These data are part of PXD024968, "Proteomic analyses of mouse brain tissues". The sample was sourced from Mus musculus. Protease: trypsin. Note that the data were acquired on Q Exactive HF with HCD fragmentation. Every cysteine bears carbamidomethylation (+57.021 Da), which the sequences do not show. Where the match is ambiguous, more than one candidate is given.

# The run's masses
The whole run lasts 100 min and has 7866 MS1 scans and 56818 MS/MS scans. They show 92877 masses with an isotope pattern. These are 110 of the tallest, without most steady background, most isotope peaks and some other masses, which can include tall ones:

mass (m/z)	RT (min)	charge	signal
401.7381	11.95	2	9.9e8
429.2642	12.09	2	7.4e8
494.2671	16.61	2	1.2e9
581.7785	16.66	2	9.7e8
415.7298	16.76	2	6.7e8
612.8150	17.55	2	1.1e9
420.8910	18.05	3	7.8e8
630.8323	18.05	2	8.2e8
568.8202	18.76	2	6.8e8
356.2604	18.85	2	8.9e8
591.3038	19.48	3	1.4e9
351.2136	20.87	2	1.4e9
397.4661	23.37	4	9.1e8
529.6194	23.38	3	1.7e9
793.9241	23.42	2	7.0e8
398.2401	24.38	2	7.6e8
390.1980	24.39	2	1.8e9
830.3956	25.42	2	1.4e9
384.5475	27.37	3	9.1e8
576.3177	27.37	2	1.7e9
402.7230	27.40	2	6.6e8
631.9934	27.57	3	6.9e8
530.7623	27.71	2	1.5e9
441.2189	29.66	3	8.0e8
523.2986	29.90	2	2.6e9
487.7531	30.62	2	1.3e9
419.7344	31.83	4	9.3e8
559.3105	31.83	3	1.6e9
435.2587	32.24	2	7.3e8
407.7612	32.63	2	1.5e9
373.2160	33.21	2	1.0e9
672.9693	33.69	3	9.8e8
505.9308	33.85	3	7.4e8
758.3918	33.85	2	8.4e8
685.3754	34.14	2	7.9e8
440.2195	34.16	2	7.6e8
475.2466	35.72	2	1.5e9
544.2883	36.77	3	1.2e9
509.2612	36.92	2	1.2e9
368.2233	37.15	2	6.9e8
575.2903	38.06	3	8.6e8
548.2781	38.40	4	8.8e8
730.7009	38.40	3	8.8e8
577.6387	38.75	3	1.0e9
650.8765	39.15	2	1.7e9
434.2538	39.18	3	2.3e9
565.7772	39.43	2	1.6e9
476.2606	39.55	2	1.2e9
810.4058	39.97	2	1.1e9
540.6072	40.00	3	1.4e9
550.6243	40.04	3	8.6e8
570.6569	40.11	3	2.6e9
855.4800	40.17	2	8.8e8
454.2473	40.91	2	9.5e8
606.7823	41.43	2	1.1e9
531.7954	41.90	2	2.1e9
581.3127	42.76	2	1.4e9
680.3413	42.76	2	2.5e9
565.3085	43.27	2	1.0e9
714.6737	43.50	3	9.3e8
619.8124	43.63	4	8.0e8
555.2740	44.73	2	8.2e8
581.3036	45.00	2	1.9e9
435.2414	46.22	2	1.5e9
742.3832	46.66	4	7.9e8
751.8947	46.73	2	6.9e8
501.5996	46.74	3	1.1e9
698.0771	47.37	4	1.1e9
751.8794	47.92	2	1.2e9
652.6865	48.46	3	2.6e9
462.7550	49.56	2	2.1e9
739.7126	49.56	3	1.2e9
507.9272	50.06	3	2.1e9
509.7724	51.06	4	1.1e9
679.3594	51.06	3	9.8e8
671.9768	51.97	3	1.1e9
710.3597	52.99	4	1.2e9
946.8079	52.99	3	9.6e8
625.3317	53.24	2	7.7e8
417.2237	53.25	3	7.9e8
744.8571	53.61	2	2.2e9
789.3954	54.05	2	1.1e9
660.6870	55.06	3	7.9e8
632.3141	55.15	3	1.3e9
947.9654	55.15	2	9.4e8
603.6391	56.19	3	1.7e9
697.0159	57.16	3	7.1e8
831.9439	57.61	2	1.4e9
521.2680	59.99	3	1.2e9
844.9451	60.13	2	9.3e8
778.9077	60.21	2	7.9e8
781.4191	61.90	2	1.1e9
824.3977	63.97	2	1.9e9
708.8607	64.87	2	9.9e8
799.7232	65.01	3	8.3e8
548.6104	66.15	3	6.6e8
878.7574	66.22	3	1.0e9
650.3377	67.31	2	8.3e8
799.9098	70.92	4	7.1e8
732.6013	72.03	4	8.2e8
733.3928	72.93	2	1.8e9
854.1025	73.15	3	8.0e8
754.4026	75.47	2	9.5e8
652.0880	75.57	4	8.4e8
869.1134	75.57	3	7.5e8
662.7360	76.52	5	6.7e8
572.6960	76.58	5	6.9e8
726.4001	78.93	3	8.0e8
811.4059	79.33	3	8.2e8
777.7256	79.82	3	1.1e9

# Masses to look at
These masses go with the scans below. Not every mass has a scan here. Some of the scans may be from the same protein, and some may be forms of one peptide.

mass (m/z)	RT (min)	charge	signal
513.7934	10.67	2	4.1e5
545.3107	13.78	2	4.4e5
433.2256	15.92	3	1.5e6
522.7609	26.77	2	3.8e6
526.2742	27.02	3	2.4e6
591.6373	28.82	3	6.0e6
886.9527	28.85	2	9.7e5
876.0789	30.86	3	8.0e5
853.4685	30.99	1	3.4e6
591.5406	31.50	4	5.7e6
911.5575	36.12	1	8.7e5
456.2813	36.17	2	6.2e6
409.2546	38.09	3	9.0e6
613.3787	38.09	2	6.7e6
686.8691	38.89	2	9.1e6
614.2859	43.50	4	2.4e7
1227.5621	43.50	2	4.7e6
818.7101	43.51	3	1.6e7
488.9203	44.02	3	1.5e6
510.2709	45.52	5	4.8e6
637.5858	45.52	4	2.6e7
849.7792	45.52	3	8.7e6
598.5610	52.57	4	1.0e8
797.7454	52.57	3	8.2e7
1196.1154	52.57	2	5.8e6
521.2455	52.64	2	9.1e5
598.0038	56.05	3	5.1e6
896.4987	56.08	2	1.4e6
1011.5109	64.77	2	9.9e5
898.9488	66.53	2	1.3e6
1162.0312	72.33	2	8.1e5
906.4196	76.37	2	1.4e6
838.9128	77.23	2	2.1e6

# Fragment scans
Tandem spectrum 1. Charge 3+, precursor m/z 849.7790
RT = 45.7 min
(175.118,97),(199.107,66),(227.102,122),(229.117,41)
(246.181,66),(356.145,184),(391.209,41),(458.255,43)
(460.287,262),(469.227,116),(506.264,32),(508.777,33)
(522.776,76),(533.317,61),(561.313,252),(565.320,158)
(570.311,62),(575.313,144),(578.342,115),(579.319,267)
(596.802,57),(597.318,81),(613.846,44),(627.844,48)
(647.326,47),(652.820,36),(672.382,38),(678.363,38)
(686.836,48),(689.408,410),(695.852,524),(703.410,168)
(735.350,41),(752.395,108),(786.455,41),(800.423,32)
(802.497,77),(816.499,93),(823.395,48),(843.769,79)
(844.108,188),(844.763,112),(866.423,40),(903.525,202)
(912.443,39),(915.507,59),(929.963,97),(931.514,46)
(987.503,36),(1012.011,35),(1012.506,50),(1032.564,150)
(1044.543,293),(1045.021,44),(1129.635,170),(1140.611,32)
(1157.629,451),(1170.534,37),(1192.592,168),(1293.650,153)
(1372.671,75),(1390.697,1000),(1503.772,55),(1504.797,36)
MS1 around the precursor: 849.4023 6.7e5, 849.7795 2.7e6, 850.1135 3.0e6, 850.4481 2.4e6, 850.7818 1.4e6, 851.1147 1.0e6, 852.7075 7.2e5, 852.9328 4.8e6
Annotation:
| m/z | ion |
|---|---|
| 175.118 | y1 |
| 199.107 | PT internal |
| 227.102 | PE internal |
| 356.145 | PEE internal |
| 391.209 | b3 |
| 458.255 | b8^2 |
| 460.287 | y4 |
| 469.227 | PEEL internal |
| 522.776 | b9^2 |
| 533.317 | a5 |
| 561.313 | b5 |
| 570.311 | b10-H2O^2 |
| 575.313 | y5 |
| 579.319 | b10^2 |
| 596.802 | y10^2 |
| 627.844 | b11^2 |
| 647.326 | y11^2 |
| 672.382 | b6-NH3 |
| 678.363 | b12^2 |
| 689.408 | b6 |
| 695.852 | y12^2 |
| 703.410 | y6 |
| 752.395 | y13^2 |
| 786.455 | b7 |
| 816.499 | y7 |
| 843.769 | prec-H2O^3 |
| 844.108 | prec-NH3^3 |
| 866.423 | b15^2 |
| 903.525 | y8 |
| 915.507 | b8 |
| 929.963 | y16^2 |
| 1032.564 | y9 |
| 1044.543 | b9 |
| 1129.635 | a10 |
| 1140.611 | b10-NH3 |
| 1157.629 | b10 |
| 1192.592 | y10 |
| 1293.650 | y11 |
| 1390.697 | y12 |
| 1503.772 | y13 |
Sequence: RYAGLKPEELPTCESLKDTIAR
P(correct): 99%

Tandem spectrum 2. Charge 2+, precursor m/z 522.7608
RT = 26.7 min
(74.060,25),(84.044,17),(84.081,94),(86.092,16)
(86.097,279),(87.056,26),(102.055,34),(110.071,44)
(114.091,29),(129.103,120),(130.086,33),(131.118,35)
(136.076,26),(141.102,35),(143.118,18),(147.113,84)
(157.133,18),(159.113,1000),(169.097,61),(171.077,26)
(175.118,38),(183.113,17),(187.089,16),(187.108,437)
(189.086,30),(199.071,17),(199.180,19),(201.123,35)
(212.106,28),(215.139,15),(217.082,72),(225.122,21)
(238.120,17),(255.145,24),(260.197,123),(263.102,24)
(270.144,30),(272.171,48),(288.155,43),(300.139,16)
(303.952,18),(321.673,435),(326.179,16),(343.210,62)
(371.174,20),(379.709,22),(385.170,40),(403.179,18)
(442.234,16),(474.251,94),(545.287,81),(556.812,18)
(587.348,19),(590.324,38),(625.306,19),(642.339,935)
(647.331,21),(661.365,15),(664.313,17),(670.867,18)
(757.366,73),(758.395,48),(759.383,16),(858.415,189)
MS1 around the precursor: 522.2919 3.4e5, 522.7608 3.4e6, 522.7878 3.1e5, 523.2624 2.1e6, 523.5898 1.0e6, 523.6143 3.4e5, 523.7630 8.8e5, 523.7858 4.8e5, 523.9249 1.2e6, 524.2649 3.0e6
Annotation:
| m/z | ion |
|---|---|
| 74.060 | immonium T |
| 159.113 | a2 |
| 169.097 | b2-H2O |
| 175.118 | y1 |
| 183.113 | VT-H2O internal |
| 187.108 | b2 |
| 189.086 | TD-CO internal |
| 199.071 | TD-H2O internal |
| 201.123 | VT internal |
| 217.082 | TD internal |
| 255.145 | y2-NH3 |
| 270.144 | b3-H2O |
| 272.171 | y2 |
| 288.155 | b3 |
| 300.139 | PAM internal |
| 321.673 | y6^2 |
| 326.179 | y3-NH3 |
| 343.210 | y3 |
| 371.174 | PAMA internal |
| 385.170 | b4-H2O |
| 403.179 | b4 |
| 474.251 | y4 |
| 545.287 | y5 |
| 625.306 | y6-NH3 |
| 642.339 | y6 |
| 757.366 | y7 |
| 858.415 | y8 |
Sequence: SVTDPAMAPR
P(correct): 99%

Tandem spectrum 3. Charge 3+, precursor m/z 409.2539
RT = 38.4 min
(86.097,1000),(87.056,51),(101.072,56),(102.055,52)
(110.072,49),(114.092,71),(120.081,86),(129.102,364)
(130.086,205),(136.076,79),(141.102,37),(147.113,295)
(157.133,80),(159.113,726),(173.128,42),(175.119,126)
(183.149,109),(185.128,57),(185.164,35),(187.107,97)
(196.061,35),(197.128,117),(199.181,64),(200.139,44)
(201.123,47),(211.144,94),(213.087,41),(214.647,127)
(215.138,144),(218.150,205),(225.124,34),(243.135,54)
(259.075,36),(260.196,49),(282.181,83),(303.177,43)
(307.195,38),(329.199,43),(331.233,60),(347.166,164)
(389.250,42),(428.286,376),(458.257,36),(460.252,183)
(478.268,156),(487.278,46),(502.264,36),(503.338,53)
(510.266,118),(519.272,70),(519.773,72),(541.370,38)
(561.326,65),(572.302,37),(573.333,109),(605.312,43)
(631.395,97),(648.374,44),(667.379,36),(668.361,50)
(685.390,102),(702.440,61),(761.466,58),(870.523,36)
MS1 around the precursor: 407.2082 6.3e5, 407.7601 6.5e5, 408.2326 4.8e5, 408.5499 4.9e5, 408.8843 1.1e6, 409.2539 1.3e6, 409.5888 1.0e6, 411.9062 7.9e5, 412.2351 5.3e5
Annotation:
| m/z | ion |
|---|---|
| 86.097 | immonium L/I |
| 87.056 | immonium N |
| 102.055 | immonium E |
| 129.102 | y1-H2O |
| 130.086 | y1-NH3 |
| 147.113 | y1 |
| 200.139 | a2 |
| 201.123 | y2-NH3 |
| 214.647 | y4^2 |
| 218.150 | y2 |
| 243.135 | b4^2 |
| 282.181 | PIA internal |
| 331.233 | y3 |
| 428.286 | y4 |
| 458.257 | KESL internal |
| 541.370 | y5 |
| 572.302 | b5 |
| 667.379 | b6-H2O |
| 668.361 | b6-NH3 |
| 685.390 | b6 |
| 870.523 | y8 |
Sequence: INKESLLPIAK
P(correct): 99%

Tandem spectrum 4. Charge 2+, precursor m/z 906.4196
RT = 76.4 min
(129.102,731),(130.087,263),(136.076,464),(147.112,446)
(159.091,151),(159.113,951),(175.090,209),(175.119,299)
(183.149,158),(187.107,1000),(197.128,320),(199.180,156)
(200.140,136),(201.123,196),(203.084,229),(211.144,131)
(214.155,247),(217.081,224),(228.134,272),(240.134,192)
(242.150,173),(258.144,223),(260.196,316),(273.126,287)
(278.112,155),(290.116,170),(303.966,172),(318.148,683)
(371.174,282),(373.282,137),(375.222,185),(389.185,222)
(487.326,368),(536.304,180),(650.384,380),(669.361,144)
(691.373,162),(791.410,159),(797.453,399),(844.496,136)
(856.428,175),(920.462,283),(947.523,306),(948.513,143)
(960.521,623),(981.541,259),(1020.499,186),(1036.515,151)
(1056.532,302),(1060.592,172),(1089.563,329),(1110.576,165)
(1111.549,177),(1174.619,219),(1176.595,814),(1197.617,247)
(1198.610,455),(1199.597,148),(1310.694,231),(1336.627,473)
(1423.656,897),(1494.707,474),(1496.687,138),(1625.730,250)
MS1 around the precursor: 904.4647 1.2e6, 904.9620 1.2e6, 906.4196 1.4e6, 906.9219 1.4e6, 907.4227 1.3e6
Annotation:
| m/z | ion |
|---|---|
| 129.102 | y1-H2O |
| 130.087 | y1-NH3 |
| 136.076 | immonium Y |
| 147.112 | y1 |
| 159.113 | a2 |
| 175.090 | MA-CO internal |
| 187.107 | b2 |
| 200.140 | NI-CO internal |
| 203.084 | MA internal |
| 217.081 | SE internal |
| 228.134 | NI internal |
| 260.196 | y2 |
| 278.112 | YN internal |
| 290.116 | MAS internal |
| 318.148 | b3 |
| 371.174 | b4-H2O |
| 373.282 | y3 |
| 389.185 | b4 |
| 487.326 | y4 |
| 650.384 | y5 |
| 797.453 | y6 |
| 960.521 | y7 |
| 1089.563 | y8 |
| 1176.595 | y9 |
| 1336.627 | y10 |
| 1423.656 | y11 |
| 1494.707 | y12 |
| 1625.730 | y13 |
Sequence: SVMASCSEYFYNILK
P(correct): 99%

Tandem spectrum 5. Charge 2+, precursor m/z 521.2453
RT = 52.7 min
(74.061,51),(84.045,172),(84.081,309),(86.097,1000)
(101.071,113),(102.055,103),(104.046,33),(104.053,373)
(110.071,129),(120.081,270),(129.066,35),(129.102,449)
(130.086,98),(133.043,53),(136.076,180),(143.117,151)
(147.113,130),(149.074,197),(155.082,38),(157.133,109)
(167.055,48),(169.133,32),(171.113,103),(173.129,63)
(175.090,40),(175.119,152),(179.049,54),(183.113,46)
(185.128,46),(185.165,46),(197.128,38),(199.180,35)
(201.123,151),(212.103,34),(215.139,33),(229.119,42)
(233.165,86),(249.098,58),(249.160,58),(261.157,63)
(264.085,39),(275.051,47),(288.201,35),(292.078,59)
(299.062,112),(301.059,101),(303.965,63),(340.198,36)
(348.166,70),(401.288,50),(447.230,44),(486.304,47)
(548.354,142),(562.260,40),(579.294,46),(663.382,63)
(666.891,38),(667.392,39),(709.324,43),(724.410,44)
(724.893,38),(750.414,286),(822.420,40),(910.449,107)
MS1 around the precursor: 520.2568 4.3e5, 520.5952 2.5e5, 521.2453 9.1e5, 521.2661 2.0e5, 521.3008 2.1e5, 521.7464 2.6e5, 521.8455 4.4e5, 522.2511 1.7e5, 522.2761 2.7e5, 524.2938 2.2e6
Annotation:
| m/z | ion |
|---|---|
| 86.097 | immonium L/I |
| 104.053 | immonium M |
| 120.081 | immonium F |
| 133.043 | immonium C(cam) |
| 175.119 | y1 |
| 264.085 | a2 |
| 288.201 | y2 |
| 292.078 | b2 |
| 401.288 | y3 |
| 548.354 | y4 |
| 663.382 | y5 |
| 750.414 | y6 |
| 910.449 | y7 |
Sequence: MCSDFLIR
P(correct): 99%

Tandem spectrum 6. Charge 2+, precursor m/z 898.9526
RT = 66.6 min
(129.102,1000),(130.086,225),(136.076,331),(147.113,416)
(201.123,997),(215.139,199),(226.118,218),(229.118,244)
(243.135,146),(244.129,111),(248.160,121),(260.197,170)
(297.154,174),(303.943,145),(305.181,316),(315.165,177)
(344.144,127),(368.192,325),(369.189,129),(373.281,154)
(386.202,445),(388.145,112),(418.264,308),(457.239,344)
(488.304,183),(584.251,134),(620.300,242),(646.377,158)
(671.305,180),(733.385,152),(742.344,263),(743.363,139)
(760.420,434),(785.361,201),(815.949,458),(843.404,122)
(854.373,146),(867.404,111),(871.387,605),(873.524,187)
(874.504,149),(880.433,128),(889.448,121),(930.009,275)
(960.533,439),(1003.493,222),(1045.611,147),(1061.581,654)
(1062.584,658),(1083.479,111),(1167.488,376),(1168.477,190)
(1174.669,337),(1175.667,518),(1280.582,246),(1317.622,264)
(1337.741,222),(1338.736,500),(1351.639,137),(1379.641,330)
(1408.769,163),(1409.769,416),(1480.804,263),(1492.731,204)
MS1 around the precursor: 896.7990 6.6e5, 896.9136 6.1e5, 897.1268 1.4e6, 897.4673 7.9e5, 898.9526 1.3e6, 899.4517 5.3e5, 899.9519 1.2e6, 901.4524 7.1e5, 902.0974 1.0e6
Annotation:
| m/z | ion |
|---|---|
| 129.102 | y1-H2O |
| 130.086 | y1-NH3 |
| 147.113 | y1 |
| 248.160 | y2 |
| 305.181 | y3 |
| 418.264 | y4 |
| 584.251 | b9^2 |
| 1167.488 | b9 |
| 1280.582 | b10 |
| 1351.639 | a11 |
| 1379.641 | b11 |
| 1492.731 | b12 |
Sequence: MRQESFLCDLVIGTK
P(correct): 90%

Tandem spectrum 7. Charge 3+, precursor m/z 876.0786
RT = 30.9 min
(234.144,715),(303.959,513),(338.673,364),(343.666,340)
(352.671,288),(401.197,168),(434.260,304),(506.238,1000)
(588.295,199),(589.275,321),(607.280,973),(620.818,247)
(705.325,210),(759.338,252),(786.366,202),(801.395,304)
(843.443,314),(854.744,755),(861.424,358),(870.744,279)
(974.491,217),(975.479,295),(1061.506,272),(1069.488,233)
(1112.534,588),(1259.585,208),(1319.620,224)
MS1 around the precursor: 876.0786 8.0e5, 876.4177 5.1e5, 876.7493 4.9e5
Annotation:
| m/z | ion |
|---|---|
| 234.144 | y2 |
| 343.666 | b6-H2O^2 |
| 352.671 | b6^2 |
| 401.197 | b7^2 |
| 434.260 | y4 |
| 506.238 | b4 |
| 589.275 | b5-H2O |
| 607.280 | b5 |
| 620.818 | y10^2 |
| 801.395 | b7 |
| 854.744 | prec-CH4SO^3 |
| 861.424 | y7 |
| 975.479 | y8 |
| 1112.534 | y9 |
Sequence: RSFDTPPPPM[Oxidation]DEKHNYYTSISK
P(correct): 90%

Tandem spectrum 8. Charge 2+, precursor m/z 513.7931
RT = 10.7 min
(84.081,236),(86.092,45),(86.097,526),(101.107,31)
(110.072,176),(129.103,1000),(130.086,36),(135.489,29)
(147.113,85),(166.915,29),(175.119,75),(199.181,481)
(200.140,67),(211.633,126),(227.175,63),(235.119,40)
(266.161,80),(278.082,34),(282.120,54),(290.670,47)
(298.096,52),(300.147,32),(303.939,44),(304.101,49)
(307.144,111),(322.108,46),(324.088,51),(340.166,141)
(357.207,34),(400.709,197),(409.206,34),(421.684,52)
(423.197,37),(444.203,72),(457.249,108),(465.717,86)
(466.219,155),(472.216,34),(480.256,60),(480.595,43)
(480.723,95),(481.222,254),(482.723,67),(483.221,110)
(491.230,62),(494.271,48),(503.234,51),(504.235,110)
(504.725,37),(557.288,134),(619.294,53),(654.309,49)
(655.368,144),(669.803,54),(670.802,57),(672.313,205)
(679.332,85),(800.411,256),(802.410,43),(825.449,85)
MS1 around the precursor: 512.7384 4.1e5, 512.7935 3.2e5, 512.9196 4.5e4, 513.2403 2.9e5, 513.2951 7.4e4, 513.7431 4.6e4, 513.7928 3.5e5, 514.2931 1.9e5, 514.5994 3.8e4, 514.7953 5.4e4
Annotation:
| m/z | ion |
|---|---|
| 84.081 | immonium K-NH3 |
| 86.097 | immonium L/I |
| 101.107 | immonium K |
| 110.072 | immonium H |
| 129.103 | y1-H2O |
| 130.086 | y1-NH3 |
| 147.113 | y1 |
| 199.181 | a2 |
| 227.175 | b2 |
| 307.144 | y2 |
| 400.709 | y6^2 |
| 444.203 | y3 |
| 457.249 | y7^2 |
| 494.271 | KDIH internal |
| 557.288 | y4 |
| 654.309 | y5-H2O |
| 672.313 | y5 |
| 800.411 | y6 |
Sequence: IIKDIHCK
P(correct): 99%

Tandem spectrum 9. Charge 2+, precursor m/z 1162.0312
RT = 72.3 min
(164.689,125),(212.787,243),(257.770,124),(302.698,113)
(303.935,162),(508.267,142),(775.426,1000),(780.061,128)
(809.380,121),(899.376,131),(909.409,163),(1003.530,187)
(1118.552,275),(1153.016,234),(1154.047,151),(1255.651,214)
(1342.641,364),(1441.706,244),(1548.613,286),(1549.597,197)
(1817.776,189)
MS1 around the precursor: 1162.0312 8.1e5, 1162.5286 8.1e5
Annotation:
| m/z | ion |
|---|---|
| 508.267 | y3 |
| 899.376 | b17-H2O^2 |
| 909.409 | y15^2 |
| 1003.530 | y8 |
| 1118.552 | y9 |
| 1153.016 | prec-H2O^2 |
| 1342.641 | y11 |
| 1441.706 | y12 |
| 1548.613 | b14 |
Sequence: EGATFSCEVSHDEVPGLWFR
P(correct): 90%

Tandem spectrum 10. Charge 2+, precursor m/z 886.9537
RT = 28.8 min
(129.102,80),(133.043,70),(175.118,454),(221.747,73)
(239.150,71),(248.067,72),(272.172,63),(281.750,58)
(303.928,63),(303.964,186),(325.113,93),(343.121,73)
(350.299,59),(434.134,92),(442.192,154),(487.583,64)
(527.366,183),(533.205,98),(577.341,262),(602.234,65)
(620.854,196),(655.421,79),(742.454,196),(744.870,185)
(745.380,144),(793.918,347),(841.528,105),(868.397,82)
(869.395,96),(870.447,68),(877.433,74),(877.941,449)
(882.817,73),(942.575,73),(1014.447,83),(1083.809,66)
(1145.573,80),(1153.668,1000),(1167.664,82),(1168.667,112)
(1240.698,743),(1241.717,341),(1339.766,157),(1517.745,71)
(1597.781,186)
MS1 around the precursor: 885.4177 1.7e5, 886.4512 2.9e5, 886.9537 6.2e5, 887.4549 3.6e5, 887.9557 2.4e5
Annotation:
| m/z | ion |
|---|---|
| 133.043 | immonium C(cam) |
| 175.118 | y1 |
| 434.134 | b4 |
| 527.366 | y4 |
| 533.205 | b5 |
| 577.341 | y10^2 |
| 620.854 | y11^2 |
| 655.421 | y5 |
| 742.454 | y6 |
| 793.918 | y14^2 |
| 841.528 | y7 |
| 877.941 | prec-H2O^2 |
| 942.575 | y8 |
| 1153.668 | y10 |
| 1240.698 | y11 |
| 1339.766 | y12 |
Sequence: ADSCVSPNTVSQPLK[Methyl]R
P(correct): 85%

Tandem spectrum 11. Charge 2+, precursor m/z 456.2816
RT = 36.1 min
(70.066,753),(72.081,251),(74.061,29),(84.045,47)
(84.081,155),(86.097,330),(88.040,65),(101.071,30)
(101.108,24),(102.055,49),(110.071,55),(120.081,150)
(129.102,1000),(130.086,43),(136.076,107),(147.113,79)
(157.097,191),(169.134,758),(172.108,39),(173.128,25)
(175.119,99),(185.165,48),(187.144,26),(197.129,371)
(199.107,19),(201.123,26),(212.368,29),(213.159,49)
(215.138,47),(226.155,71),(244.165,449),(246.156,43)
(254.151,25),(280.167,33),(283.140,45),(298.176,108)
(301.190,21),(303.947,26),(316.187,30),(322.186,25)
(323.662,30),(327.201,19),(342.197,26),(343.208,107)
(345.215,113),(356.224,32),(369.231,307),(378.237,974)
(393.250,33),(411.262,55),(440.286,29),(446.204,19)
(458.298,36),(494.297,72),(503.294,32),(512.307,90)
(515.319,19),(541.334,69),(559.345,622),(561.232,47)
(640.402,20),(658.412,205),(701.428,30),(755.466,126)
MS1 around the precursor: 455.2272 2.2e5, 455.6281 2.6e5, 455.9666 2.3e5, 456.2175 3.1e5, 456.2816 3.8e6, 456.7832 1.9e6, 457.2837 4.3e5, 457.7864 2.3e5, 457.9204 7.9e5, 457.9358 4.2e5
Annotation:
| m/z | ion |
|---|---|
| 70.066 | immonium P |
| 72.081 | immonium V |
| 74.061 | immonium T |
| 84.081 | immonium K-NH3 |
| 86.097 | immonium L/I |
| 101.108 | immonium K |
| 129.102 | a2 |
| 130.086 | y1-NH3 |
| 147.113 | y1 |
| 157.097 | b2 |
| 169.134 | VP-CO internal |
| 173.128 | VT-CO internal |
| 187.144 | TL-CO internal |
| 197.129 | VP internal |
| 199.107 | TP internal |
| 201.123 | VT internal |
| 215.138 | TL internal |
| 226.155 | a3 |
| 244.165 | y2 |
| 254.151 | b3 |
| 280.167 | PVT-H2O internal |
| 298.176 | PVT internal |
| 316.187 | TLT internal |
| 327.201 | y3-H2O |
| 345.215 | y3 |
| 369.231 | y7-H2O^2 |
| 378.237 | y7^2 |
| 411.262 | PVTL internal |
| 440.286 | y4-H2O |
| 458.298 | y4 |
| 512.307 | PVTLT internal |
| 541.334 | y5-H2O |
| 559.345 | y5 |
| 640.402 | y6-H2O |
| 658.412 | y6 |
| 755.466 | y7 |
Sequence: GVPVTLTPK
P(correct): 99%

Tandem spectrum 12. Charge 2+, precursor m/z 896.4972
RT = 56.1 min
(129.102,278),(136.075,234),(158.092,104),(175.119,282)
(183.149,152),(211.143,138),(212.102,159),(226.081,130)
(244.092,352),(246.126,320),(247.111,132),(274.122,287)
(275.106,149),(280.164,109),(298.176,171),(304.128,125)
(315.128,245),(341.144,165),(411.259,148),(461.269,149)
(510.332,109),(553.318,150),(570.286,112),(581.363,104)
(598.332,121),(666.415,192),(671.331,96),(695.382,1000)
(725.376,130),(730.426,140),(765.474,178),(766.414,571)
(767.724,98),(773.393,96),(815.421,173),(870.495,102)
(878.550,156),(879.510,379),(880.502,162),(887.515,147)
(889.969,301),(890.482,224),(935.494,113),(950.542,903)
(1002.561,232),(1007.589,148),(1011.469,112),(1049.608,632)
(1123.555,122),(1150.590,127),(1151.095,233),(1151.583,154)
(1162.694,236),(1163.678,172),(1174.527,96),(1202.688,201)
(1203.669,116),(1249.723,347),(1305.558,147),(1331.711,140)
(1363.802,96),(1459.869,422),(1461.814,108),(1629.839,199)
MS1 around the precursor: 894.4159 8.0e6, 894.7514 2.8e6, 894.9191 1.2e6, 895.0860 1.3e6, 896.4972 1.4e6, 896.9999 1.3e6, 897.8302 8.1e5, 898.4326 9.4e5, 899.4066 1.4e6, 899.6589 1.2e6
Annotation:
| m/z | ion |
|---|---|
| 129.102 | y1-H2O |
| 183.149 | PL-CO internal |
| 211.143 | PL internal |
| 244.092 | b3-H2O |
| 280.164 | PLS-H2O internal |
| 298.176 | PLS internal |
| 315.128 | b4-H2O |
| 411.259 | PLSL internal |
| 461.269 | y4 |
| 510.332 | PLSLV internal |
| 581.363 | PLSLVA internal |
| 598.332 | y5 |
| 695.382 | y6 |
| 725.376 | b8-H2O |
| 730.426 | y14^2 |
| 766.414 | y7 |
| 879.510 | y8 |
| 950.542 | y9 |
| 1049.608 | y10 |
| 1162.694 | y11 |
| 1249.723 | y12 |
| 1331.711 | b14 |
| 1459.869 | y14 |
Sequence: SSSAPLSLVALAPHSVQK
P(correct): 99%

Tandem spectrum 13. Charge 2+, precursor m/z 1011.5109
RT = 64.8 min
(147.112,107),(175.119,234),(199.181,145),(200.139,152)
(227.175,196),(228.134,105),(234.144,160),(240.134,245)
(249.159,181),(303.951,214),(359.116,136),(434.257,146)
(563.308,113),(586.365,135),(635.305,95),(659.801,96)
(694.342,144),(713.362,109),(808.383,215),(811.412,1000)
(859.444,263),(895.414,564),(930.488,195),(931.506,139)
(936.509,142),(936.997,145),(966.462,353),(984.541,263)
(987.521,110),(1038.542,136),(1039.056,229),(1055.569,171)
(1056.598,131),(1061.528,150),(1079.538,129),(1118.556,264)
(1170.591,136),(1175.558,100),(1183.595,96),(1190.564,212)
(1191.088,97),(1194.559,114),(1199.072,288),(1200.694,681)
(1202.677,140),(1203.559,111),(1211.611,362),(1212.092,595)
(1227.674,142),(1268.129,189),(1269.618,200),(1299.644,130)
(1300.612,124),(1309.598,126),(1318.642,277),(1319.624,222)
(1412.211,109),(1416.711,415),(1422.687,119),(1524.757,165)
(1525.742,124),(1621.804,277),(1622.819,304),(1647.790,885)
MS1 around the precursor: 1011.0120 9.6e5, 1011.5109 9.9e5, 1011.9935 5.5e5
Annotation: -
Sequence: none found

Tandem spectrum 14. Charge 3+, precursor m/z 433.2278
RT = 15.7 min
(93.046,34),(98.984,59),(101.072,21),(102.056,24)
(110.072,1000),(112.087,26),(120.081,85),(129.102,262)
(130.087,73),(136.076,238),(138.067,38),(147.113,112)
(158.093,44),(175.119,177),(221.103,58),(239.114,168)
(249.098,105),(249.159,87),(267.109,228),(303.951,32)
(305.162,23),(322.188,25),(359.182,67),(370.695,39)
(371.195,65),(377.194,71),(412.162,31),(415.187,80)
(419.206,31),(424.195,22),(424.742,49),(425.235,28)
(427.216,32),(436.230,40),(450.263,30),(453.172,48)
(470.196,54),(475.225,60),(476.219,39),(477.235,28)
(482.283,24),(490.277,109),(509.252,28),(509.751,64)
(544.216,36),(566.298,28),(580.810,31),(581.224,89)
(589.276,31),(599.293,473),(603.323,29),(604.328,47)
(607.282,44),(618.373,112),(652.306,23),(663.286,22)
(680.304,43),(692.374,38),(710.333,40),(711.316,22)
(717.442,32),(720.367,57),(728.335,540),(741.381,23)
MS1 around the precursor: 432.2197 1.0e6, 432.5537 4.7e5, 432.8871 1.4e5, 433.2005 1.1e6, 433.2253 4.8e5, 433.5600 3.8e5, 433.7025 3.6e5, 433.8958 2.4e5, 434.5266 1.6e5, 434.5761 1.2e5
Annotation:
| m/z | ion |
|---|---|
| 101.072 | immonium Q |
| 102.056 | immonium E |
| 110.072 | immonium H |
| 112.087 | immonium R-NH3 |
| 158.093 | y1-NH3 |
| 175.119 | y1 |
| 359.182 | y2-H2O |
| 377.194 | y2 |
| 427.216 | prec-H2O^3 |
| 453.172 | b4 |
| 490.277 | y3 |
| 580.810 | y9^2 |
| 581.224 | b5 |
| 618.373 | y4 |
| 652.306 | a6 |
| 663.286 | b6-NH3 |
| 680.304 | b6 |
| 717.442 | y5 |
Sequence: HGEEQVKIW[Oxidation]R
P(correct): 85%

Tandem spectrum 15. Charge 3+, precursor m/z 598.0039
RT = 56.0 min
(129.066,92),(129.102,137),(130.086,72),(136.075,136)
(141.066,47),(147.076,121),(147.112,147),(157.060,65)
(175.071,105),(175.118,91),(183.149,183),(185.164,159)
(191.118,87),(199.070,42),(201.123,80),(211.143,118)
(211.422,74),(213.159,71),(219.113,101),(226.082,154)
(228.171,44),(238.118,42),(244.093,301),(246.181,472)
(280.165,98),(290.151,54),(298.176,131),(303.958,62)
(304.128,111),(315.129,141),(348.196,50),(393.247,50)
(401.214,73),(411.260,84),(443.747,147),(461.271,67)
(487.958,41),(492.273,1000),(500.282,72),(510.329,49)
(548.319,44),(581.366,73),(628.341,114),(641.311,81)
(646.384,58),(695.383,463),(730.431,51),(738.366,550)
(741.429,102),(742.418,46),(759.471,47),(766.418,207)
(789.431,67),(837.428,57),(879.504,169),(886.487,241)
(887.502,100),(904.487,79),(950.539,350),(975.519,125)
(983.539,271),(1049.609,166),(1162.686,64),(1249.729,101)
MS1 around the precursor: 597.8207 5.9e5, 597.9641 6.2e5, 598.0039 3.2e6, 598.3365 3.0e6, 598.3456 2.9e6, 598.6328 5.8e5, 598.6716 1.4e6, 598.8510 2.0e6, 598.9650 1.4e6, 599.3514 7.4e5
Same neutral mass as scan 12, in a different charge state and at about the same time. The peaks in common include that scan's y6, y7, y8, y9, y10, y11, y12 and y14^2.
Annotation:
| m/z | ion |
|---|---|
| 129.102 | y1-H2O |
| 130.086 | y1-NH3 |
| 147.076 | a2 |
| 147.112 | y1 |
| 157.060 | b2-H2O |
| 175.071 | b2 |
| 244.093 | b3-H2O |
| 280.165 | PLS-H2O internal |
| 298.176 | PLS internal |
| 315.129 | b4-H2O |
| 348.196 | y6^2 |
| 411.260 | PLSL internal |
| 461.271 | y4 |
| 510.329 | PLSLV internal |
| 581.366 | PLSLVA internal |
| 695.383 | y6 |
| 730.431 | y14^2 |
| 766.418 | y7 |
| 879.504 | y8 |
| 950.539 | y9 |
| 1049.609 | y10 |
| 1162.686 | y11 |
| 1249.729 | y12 |
Sequence: SSSAPLSLVALAPHSVQK
P(correct): 95%

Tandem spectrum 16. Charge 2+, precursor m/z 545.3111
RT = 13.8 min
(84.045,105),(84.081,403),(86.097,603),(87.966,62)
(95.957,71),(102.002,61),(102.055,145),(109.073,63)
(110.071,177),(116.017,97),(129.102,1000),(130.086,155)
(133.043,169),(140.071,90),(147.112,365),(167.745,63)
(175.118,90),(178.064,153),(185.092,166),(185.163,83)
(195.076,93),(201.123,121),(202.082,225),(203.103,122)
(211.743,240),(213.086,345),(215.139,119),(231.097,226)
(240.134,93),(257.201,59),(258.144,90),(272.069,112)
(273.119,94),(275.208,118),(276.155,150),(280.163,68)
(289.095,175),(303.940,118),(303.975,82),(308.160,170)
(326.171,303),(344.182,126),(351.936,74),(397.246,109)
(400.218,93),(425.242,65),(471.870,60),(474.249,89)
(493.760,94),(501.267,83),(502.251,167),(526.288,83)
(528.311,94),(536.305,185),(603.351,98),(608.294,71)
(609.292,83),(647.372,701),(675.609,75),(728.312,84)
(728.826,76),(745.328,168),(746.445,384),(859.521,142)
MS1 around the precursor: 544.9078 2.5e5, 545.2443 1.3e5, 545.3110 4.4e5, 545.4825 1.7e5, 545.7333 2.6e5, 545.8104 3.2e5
Annotation:
| m/z | ion |
|---|---|
| 84.045 | immonium E-H2O |
| 84.081 | immonium K-NH3 |
| 86.097 | immonium L/I |
| 102.055 | a1 |
| 129.102 | y1-H2O |
| 130.086 | y1-NH3 |
| 147.112 | y1 |
| 203.103 | a2 |
| 213.086 | b2-H2O |
| 231.097 | b2 |
| 275.208 | y2 |
| 326.171 | b3-H2O |
| 344.182 | b3 |
| 400.218 | PSSK internal |
| 425.242 | b4-H2O |
| 526.288 | b5-H2O |
| 528.311 | y5-H2O |
| 536.305 | prec-H2O^2 |
| 647.372 | y6 |
| 746.445 | y7 |
| 859.521 | y8 |
Sequence: ETLVTPSSKK
P(correct): 99%

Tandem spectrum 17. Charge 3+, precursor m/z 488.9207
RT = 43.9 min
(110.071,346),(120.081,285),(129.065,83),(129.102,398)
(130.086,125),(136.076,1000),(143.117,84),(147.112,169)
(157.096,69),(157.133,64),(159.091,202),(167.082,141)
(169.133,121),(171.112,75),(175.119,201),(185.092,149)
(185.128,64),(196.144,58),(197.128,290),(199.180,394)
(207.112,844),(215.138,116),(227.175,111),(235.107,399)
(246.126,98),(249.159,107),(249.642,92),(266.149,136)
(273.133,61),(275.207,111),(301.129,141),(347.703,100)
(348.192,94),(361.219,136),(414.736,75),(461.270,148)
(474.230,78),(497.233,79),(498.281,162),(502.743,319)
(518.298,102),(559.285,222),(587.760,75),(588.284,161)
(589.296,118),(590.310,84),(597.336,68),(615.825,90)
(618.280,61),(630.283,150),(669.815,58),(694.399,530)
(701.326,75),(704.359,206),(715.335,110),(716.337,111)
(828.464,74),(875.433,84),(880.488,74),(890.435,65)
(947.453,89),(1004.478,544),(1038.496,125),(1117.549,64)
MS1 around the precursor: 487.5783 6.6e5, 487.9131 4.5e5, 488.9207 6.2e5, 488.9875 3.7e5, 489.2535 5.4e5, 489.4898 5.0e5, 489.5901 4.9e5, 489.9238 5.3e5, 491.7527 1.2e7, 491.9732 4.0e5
Annotation:
| m/z | ion |
|---|---|
| 129.102 | y1-H2O |
| 130.086 | y1-NH3 |
| 136.076 | immonium Y |
| 143.117 | LG-CO internal |
| 147.112 | y1 |
| 159.091 | immonium W |
| 171.112 | LG internal |
| 199.180 | LL-CO internal |
| 207.112 | a2 |
| 227.175 | LL internal |
| 235.107 | b2 |
| 273.133 | WN-CO internal |
| 275.207 | y2 |
| 301.129 | WN internal |
| 348.192 | b3 |
| 461.270 | b4 |
| 474.230 | y8^2 |
| 502.743 | y9^2 |
| 518.298 | b5 |
| 559.285 | y10^2 |
| 590.310 | y5 |
| 615.825 | y11^2 |
| 704.359 | y6 |
| 875.433 | b8 |
| 890.435 | y7 |
| 947.453 | y8 |
| 1004.478 | b9 |
| 1117.549 | y10 |
Sequence: AYLLGGWNEGEKK
P(correct): 99%

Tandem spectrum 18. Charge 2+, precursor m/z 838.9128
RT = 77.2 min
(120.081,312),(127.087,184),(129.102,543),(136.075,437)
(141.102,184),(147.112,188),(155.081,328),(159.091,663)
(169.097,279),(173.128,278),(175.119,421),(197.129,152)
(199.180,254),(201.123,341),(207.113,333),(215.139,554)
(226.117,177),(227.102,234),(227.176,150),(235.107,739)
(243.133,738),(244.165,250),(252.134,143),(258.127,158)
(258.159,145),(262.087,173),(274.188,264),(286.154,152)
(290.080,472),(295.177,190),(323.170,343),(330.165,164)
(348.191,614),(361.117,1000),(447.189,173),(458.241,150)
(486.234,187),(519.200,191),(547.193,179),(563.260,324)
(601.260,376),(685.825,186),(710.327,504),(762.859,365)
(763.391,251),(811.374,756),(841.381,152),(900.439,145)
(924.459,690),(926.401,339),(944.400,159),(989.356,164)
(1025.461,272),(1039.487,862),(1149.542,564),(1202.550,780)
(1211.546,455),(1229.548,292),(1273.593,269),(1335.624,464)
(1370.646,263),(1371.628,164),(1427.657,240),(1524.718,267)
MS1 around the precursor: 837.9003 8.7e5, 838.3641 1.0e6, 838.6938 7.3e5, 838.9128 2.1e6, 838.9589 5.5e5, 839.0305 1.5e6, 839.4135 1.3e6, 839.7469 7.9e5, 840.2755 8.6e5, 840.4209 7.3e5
Annotation:
| m/z | ion |
|---|---|
| 120.081 | immonium F |
| 129.102 | y1-H2O |
| 147.112 | y1 |
| 159.091 | immonium W |
| 215.139 | a2 |
| 243.133 | b2 |
| 244.165 | y2 |
| 1149.542 | y10 |
| 1335.624 | y11 |
Sequence: ELVWGEDLEQSFPK
P(correct): 90%
Probable second peptide in the scan: CEAWTDPEPGPAYDLTFCEVR, charge 3, m/z 838.36; its peaks: y1 175.119, y2 274.188, b2 290.080, b3 361.117, b4 547.193, y4 563.260, y5 710.327, y6 811.374, y7 924.459, y8 1039.487, y9 1202.550, y10 1273.593, y11 1370.646, y12 1427.657, y13 1524.718

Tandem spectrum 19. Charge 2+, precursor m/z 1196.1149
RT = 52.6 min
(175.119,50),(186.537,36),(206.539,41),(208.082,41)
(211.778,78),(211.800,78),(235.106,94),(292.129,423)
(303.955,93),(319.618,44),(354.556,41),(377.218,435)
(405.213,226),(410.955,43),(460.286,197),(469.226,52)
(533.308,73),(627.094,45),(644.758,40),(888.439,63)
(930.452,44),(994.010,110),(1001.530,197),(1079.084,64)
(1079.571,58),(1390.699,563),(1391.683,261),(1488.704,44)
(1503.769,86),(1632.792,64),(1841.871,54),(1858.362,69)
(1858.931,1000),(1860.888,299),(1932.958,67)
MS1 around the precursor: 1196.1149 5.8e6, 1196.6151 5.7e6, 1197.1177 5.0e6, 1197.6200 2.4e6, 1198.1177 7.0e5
Compared with scan 1, this peptide measures about 156.10 Da lighter. Recurring here: that scan's y1, y4, y12 and y13. Moved by the same mass: that scan's b3 to 235.106 (b2 here), b5 to 405.213 (b4 here), b6 to 533.308 (b5 here), b9 to 888.439 (b8 here), b10 to 1001.530 (b9 here).
Annotation:
| m/z | ion |
|---|---|
| 175.119 | y1 |
| 235.106 | b2 |
| 292.129 | b3 |
| 377.218 | a4 |
| 405.213 | b4 |
| 460.286 | y4 |
| 469.226 | PEEL internal |
| 533.308 | b5 |
| 888.439 | b8 |
| 994.010 | y17^2 |
| 1001.530 | b9 |
| 1390.699 | y12 |
| 1488.704 | b13 |
| 1503.769 | y13 |
| 1858.931 | y16 |
Sequence: YAGLKPEELPTCESLKDTIAR
P(correct): 90%

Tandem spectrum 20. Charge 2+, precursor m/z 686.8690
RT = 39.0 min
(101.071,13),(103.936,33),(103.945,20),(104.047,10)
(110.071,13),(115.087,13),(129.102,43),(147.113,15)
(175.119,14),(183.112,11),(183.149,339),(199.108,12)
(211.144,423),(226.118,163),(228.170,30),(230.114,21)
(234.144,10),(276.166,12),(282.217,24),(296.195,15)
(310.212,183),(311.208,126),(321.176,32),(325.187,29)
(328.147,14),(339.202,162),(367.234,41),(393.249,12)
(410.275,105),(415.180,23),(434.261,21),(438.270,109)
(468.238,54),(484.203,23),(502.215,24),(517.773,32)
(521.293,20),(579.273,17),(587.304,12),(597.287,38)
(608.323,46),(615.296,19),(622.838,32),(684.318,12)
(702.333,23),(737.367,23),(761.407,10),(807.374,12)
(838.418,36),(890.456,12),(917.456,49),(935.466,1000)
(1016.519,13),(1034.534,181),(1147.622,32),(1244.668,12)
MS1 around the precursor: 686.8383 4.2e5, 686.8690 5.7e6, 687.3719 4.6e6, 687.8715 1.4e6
Annotation:
| m/z | ion |
|---|---|
| 101.071 | a2 |
| 129.102 | y1-H2O |
| 147.113 | y1 |
| 183.149 | PI-CO internal |
| 199.108 | PT internal |
| 211.144 | PI internal |
| 226.118 | b3 |
| 234.144 | y2 |
| 310.212 | PIV internal |
| 311.208 | a4 |
| 321.176 | y3 |
| 339.202 | b4 |
| 410.275 | a5 |
| 415.180 | PTES internal |
| 434.261 | y4 |
| 438.270 | b5 |
| 468.238 | y9^2 |
| 502.215 | PTESS internal |
| 517.773 | y10^2 |
| 521.293 | y5 |
| 608.323 | y6 |
| 615.296 | PTESSI internal |
| 622.838 | y12^2 |
| 737.367 | y7 |
| 838.418 | y8 |
| 917.456 | y9-H2O |
| 935.466 | y9 |
| 1016.519 | y10-H2O |
| 1034.534 | y10 |
| 1147.622 | y11 |
| 1244.668 | y12 |
Sequence: GAPIVPTESSISSK
P(correct): 99%

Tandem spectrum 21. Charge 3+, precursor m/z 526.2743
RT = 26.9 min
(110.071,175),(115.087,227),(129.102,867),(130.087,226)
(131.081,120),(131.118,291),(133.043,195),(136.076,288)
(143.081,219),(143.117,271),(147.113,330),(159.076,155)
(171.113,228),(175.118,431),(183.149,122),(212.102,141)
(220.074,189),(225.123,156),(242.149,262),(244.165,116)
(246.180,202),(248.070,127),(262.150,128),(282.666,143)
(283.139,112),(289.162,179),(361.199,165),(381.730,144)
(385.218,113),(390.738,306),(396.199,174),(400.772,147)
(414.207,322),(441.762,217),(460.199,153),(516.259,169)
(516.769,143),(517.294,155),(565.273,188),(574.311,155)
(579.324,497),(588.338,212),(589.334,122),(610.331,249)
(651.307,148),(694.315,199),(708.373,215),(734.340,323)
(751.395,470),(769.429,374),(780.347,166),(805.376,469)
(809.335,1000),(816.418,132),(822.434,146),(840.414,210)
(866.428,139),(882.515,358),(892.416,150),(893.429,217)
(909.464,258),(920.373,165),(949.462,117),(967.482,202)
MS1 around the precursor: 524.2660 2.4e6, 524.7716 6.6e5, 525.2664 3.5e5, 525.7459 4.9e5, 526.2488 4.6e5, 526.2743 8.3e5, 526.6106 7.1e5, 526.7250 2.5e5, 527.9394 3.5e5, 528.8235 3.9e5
Annotation:
| m/z | ion |
|---|---|
| 136.076 | immonium Y |
| 175.118 | y1 |
| 396.199 | b3-H2O |
| 414.207 | b3 |
| 579.324 | y5 |
| 610.331 | b5 |
| 708.373 | y6 |
| 866.428 | y8 |
| 949.462 | y9-H2O |
| 967.482 | y9 |
Sequence: ERQPVTGTEGALYR
P(correct): 90%

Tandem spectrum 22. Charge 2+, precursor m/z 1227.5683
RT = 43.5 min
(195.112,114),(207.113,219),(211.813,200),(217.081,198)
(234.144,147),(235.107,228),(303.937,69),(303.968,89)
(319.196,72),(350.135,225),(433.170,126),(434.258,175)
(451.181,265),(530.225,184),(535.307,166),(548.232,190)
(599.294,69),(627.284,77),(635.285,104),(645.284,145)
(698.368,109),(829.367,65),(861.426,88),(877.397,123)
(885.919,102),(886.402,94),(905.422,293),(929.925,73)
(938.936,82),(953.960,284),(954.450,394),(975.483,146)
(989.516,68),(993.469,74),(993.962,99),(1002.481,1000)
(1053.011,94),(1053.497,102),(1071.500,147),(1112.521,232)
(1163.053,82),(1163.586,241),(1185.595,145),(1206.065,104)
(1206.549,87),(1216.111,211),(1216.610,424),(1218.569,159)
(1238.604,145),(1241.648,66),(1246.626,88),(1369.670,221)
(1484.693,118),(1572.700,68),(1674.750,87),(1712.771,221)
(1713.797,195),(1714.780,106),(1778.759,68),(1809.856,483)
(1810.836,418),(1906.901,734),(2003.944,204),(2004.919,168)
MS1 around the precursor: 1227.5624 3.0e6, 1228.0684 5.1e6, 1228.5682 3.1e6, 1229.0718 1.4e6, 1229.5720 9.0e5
Relative to scan 7, this peptide measures about 172.09 Da lighter. The peaks in common include that scan's y2, y4, y7, y8 and y9.
Annotation:
| m/z | ion |
|---|---|
| 195.112 | PP internal |
| 207.113 | a2 |
| 217.081 | DT internal |
| 234.144 | y2 |
| 235.107 | b2 |
| 350.135 | b3 |
| 433.170 | b4-H2O |
| 434.258 | y4 |
| 451.181 | b4 |
| 530.225 | b5-H2O |
| 535.307 | y5 |
| 548.232 | b5 |
| 627.284 | b6-H2O |
| 635.285 | PPPPMD internal |
| 645.284 | b6 |
| 698.368 | y6 |
| 861.426 | y7 |
| 905.422 | y15^2 |
| 953.960 | y16^2 |
| 975.483 | y8 |
| 993.469 | y17-H2O^2 |
| 993.962 | y17-NH3^2 |
| 1002.481 | y17^2 |
| 1053.011 | y18^2 |
| 1112.521 | y9 |
| 1218.569 | prec-H2O^2 |
| 1369.670 | y11 |
| 1484.693 | y12 |
| 1712.771 | y14 |
| 1809.856 | y15 |
| 1906.901 | y16 |
| 2003.944 | y17 |
Sequence: SFDTPPPPMDEKHNYYTSISK
P(correct): 99%

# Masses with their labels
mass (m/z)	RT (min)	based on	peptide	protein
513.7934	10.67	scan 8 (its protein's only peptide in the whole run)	IIKDIHCK	Cav3 (rests on one peptide)
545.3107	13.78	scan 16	ETLVTPSSKK	Naca
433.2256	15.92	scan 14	HGEEQVKIW[Oxidation]R	Pgam2
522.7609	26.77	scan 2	SVTDPAMAPR	Naca
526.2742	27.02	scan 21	ERQPVTGTEGALYR	Lmcd1
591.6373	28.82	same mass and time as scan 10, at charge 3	ADSCVSPNTVSQPLK[Methyl]R	Naca
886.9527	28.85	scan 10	ADSCVSPNTVSQPLK[Methyl]R	Naca
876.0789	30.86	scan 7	RSFDTPPPPM[Oxidation]DEKHNYYTSISK	Pgam2
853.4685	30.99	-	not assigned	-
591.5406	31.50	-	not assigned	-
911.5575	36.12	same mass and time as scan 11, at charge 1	GVPVTLTPK	Naca
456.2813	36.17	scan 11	GVPVTLTPK	Naca
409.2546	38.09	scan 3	INKESLLPIAK	Ugp2
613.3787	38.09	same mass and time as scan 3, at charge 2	INKESLLPIAK	Ugp2
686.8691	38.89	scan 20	GAPIVPTESSISSK	Naca
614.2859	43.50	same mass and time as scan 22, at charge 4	SFDTPPPPMDEKHNYYTSISK	Pgam2
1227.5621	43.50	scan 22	SFDTPPPPMDEKHNYYTSISK	Pgam2
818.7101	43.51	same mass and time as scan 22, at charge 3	SFDTPPPPMDEKHNYYTSISK	Pgam2
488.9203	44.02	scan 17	AYLLGGWNEGEKK	a variant or close relative of Klhl31
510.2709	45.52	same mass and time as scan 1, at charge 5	RYAGLKPEELPTCESLKDTIAR	Pgam2
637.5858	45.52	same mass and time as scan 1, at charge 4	RYAGLKPEELPTCESLKDTIAR	Pgam2
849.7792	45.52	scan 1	RYAGLKPEELPTCESLKDTIAR	Pgam2
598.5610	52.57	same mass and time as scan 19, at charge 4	YAGLKPEELPTCESLKDTIAR	Pgam2
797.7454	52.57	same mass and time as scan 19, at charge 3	YAGLKPEELPTCESLKDTIAR	Pgam2
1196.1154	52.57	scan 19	YAGLKPEELPTCESLKDTIAR	Pgam2
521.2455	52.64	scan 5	MCSDFLIR	Klhl31
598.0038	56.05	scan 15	SSSAPLSLVALAPHSVQK	Naca
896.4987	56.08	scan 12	SSSAPLSLVALAPHSVQK	Naca
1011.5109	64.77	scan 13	not assigned	-
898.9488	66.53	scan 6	MRQESFLCDLVIGTK	Klhl31
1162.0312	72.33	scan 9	EGATFSCEVSHDEVPGLWFR	Obscn
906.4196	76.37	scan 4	SVMASCSEYFYNILK	Klhl31
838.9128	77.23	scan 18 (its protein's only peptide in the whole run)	ELVWGEDLEQSFPK	Mettl21c (rests on one peptide)

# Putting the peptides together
- Scans 1, 7, 14, 19 and 22: 5 peptides of Phosphoglycerate mutase 2 (Pgam2, O70250). These scans cover residues 107-138 and 141-162 of its 253 residues.
- Scans 2, 10, 11, 12, 15, 16 and 20: 6 peptides of Nascent polypeptide-associated complex subunit alpha, muscle-specific form (Naca, P70670). These scans cover residues 128-145, 572-597, 768-781, 1265-1273 and 1426-1435 of its 2187 residues.
- Scans 4, 5, 6 and 17: 4 peptides of Kelch-like protein 31 (Klhl31, Q8BWA5) or of its close relatives.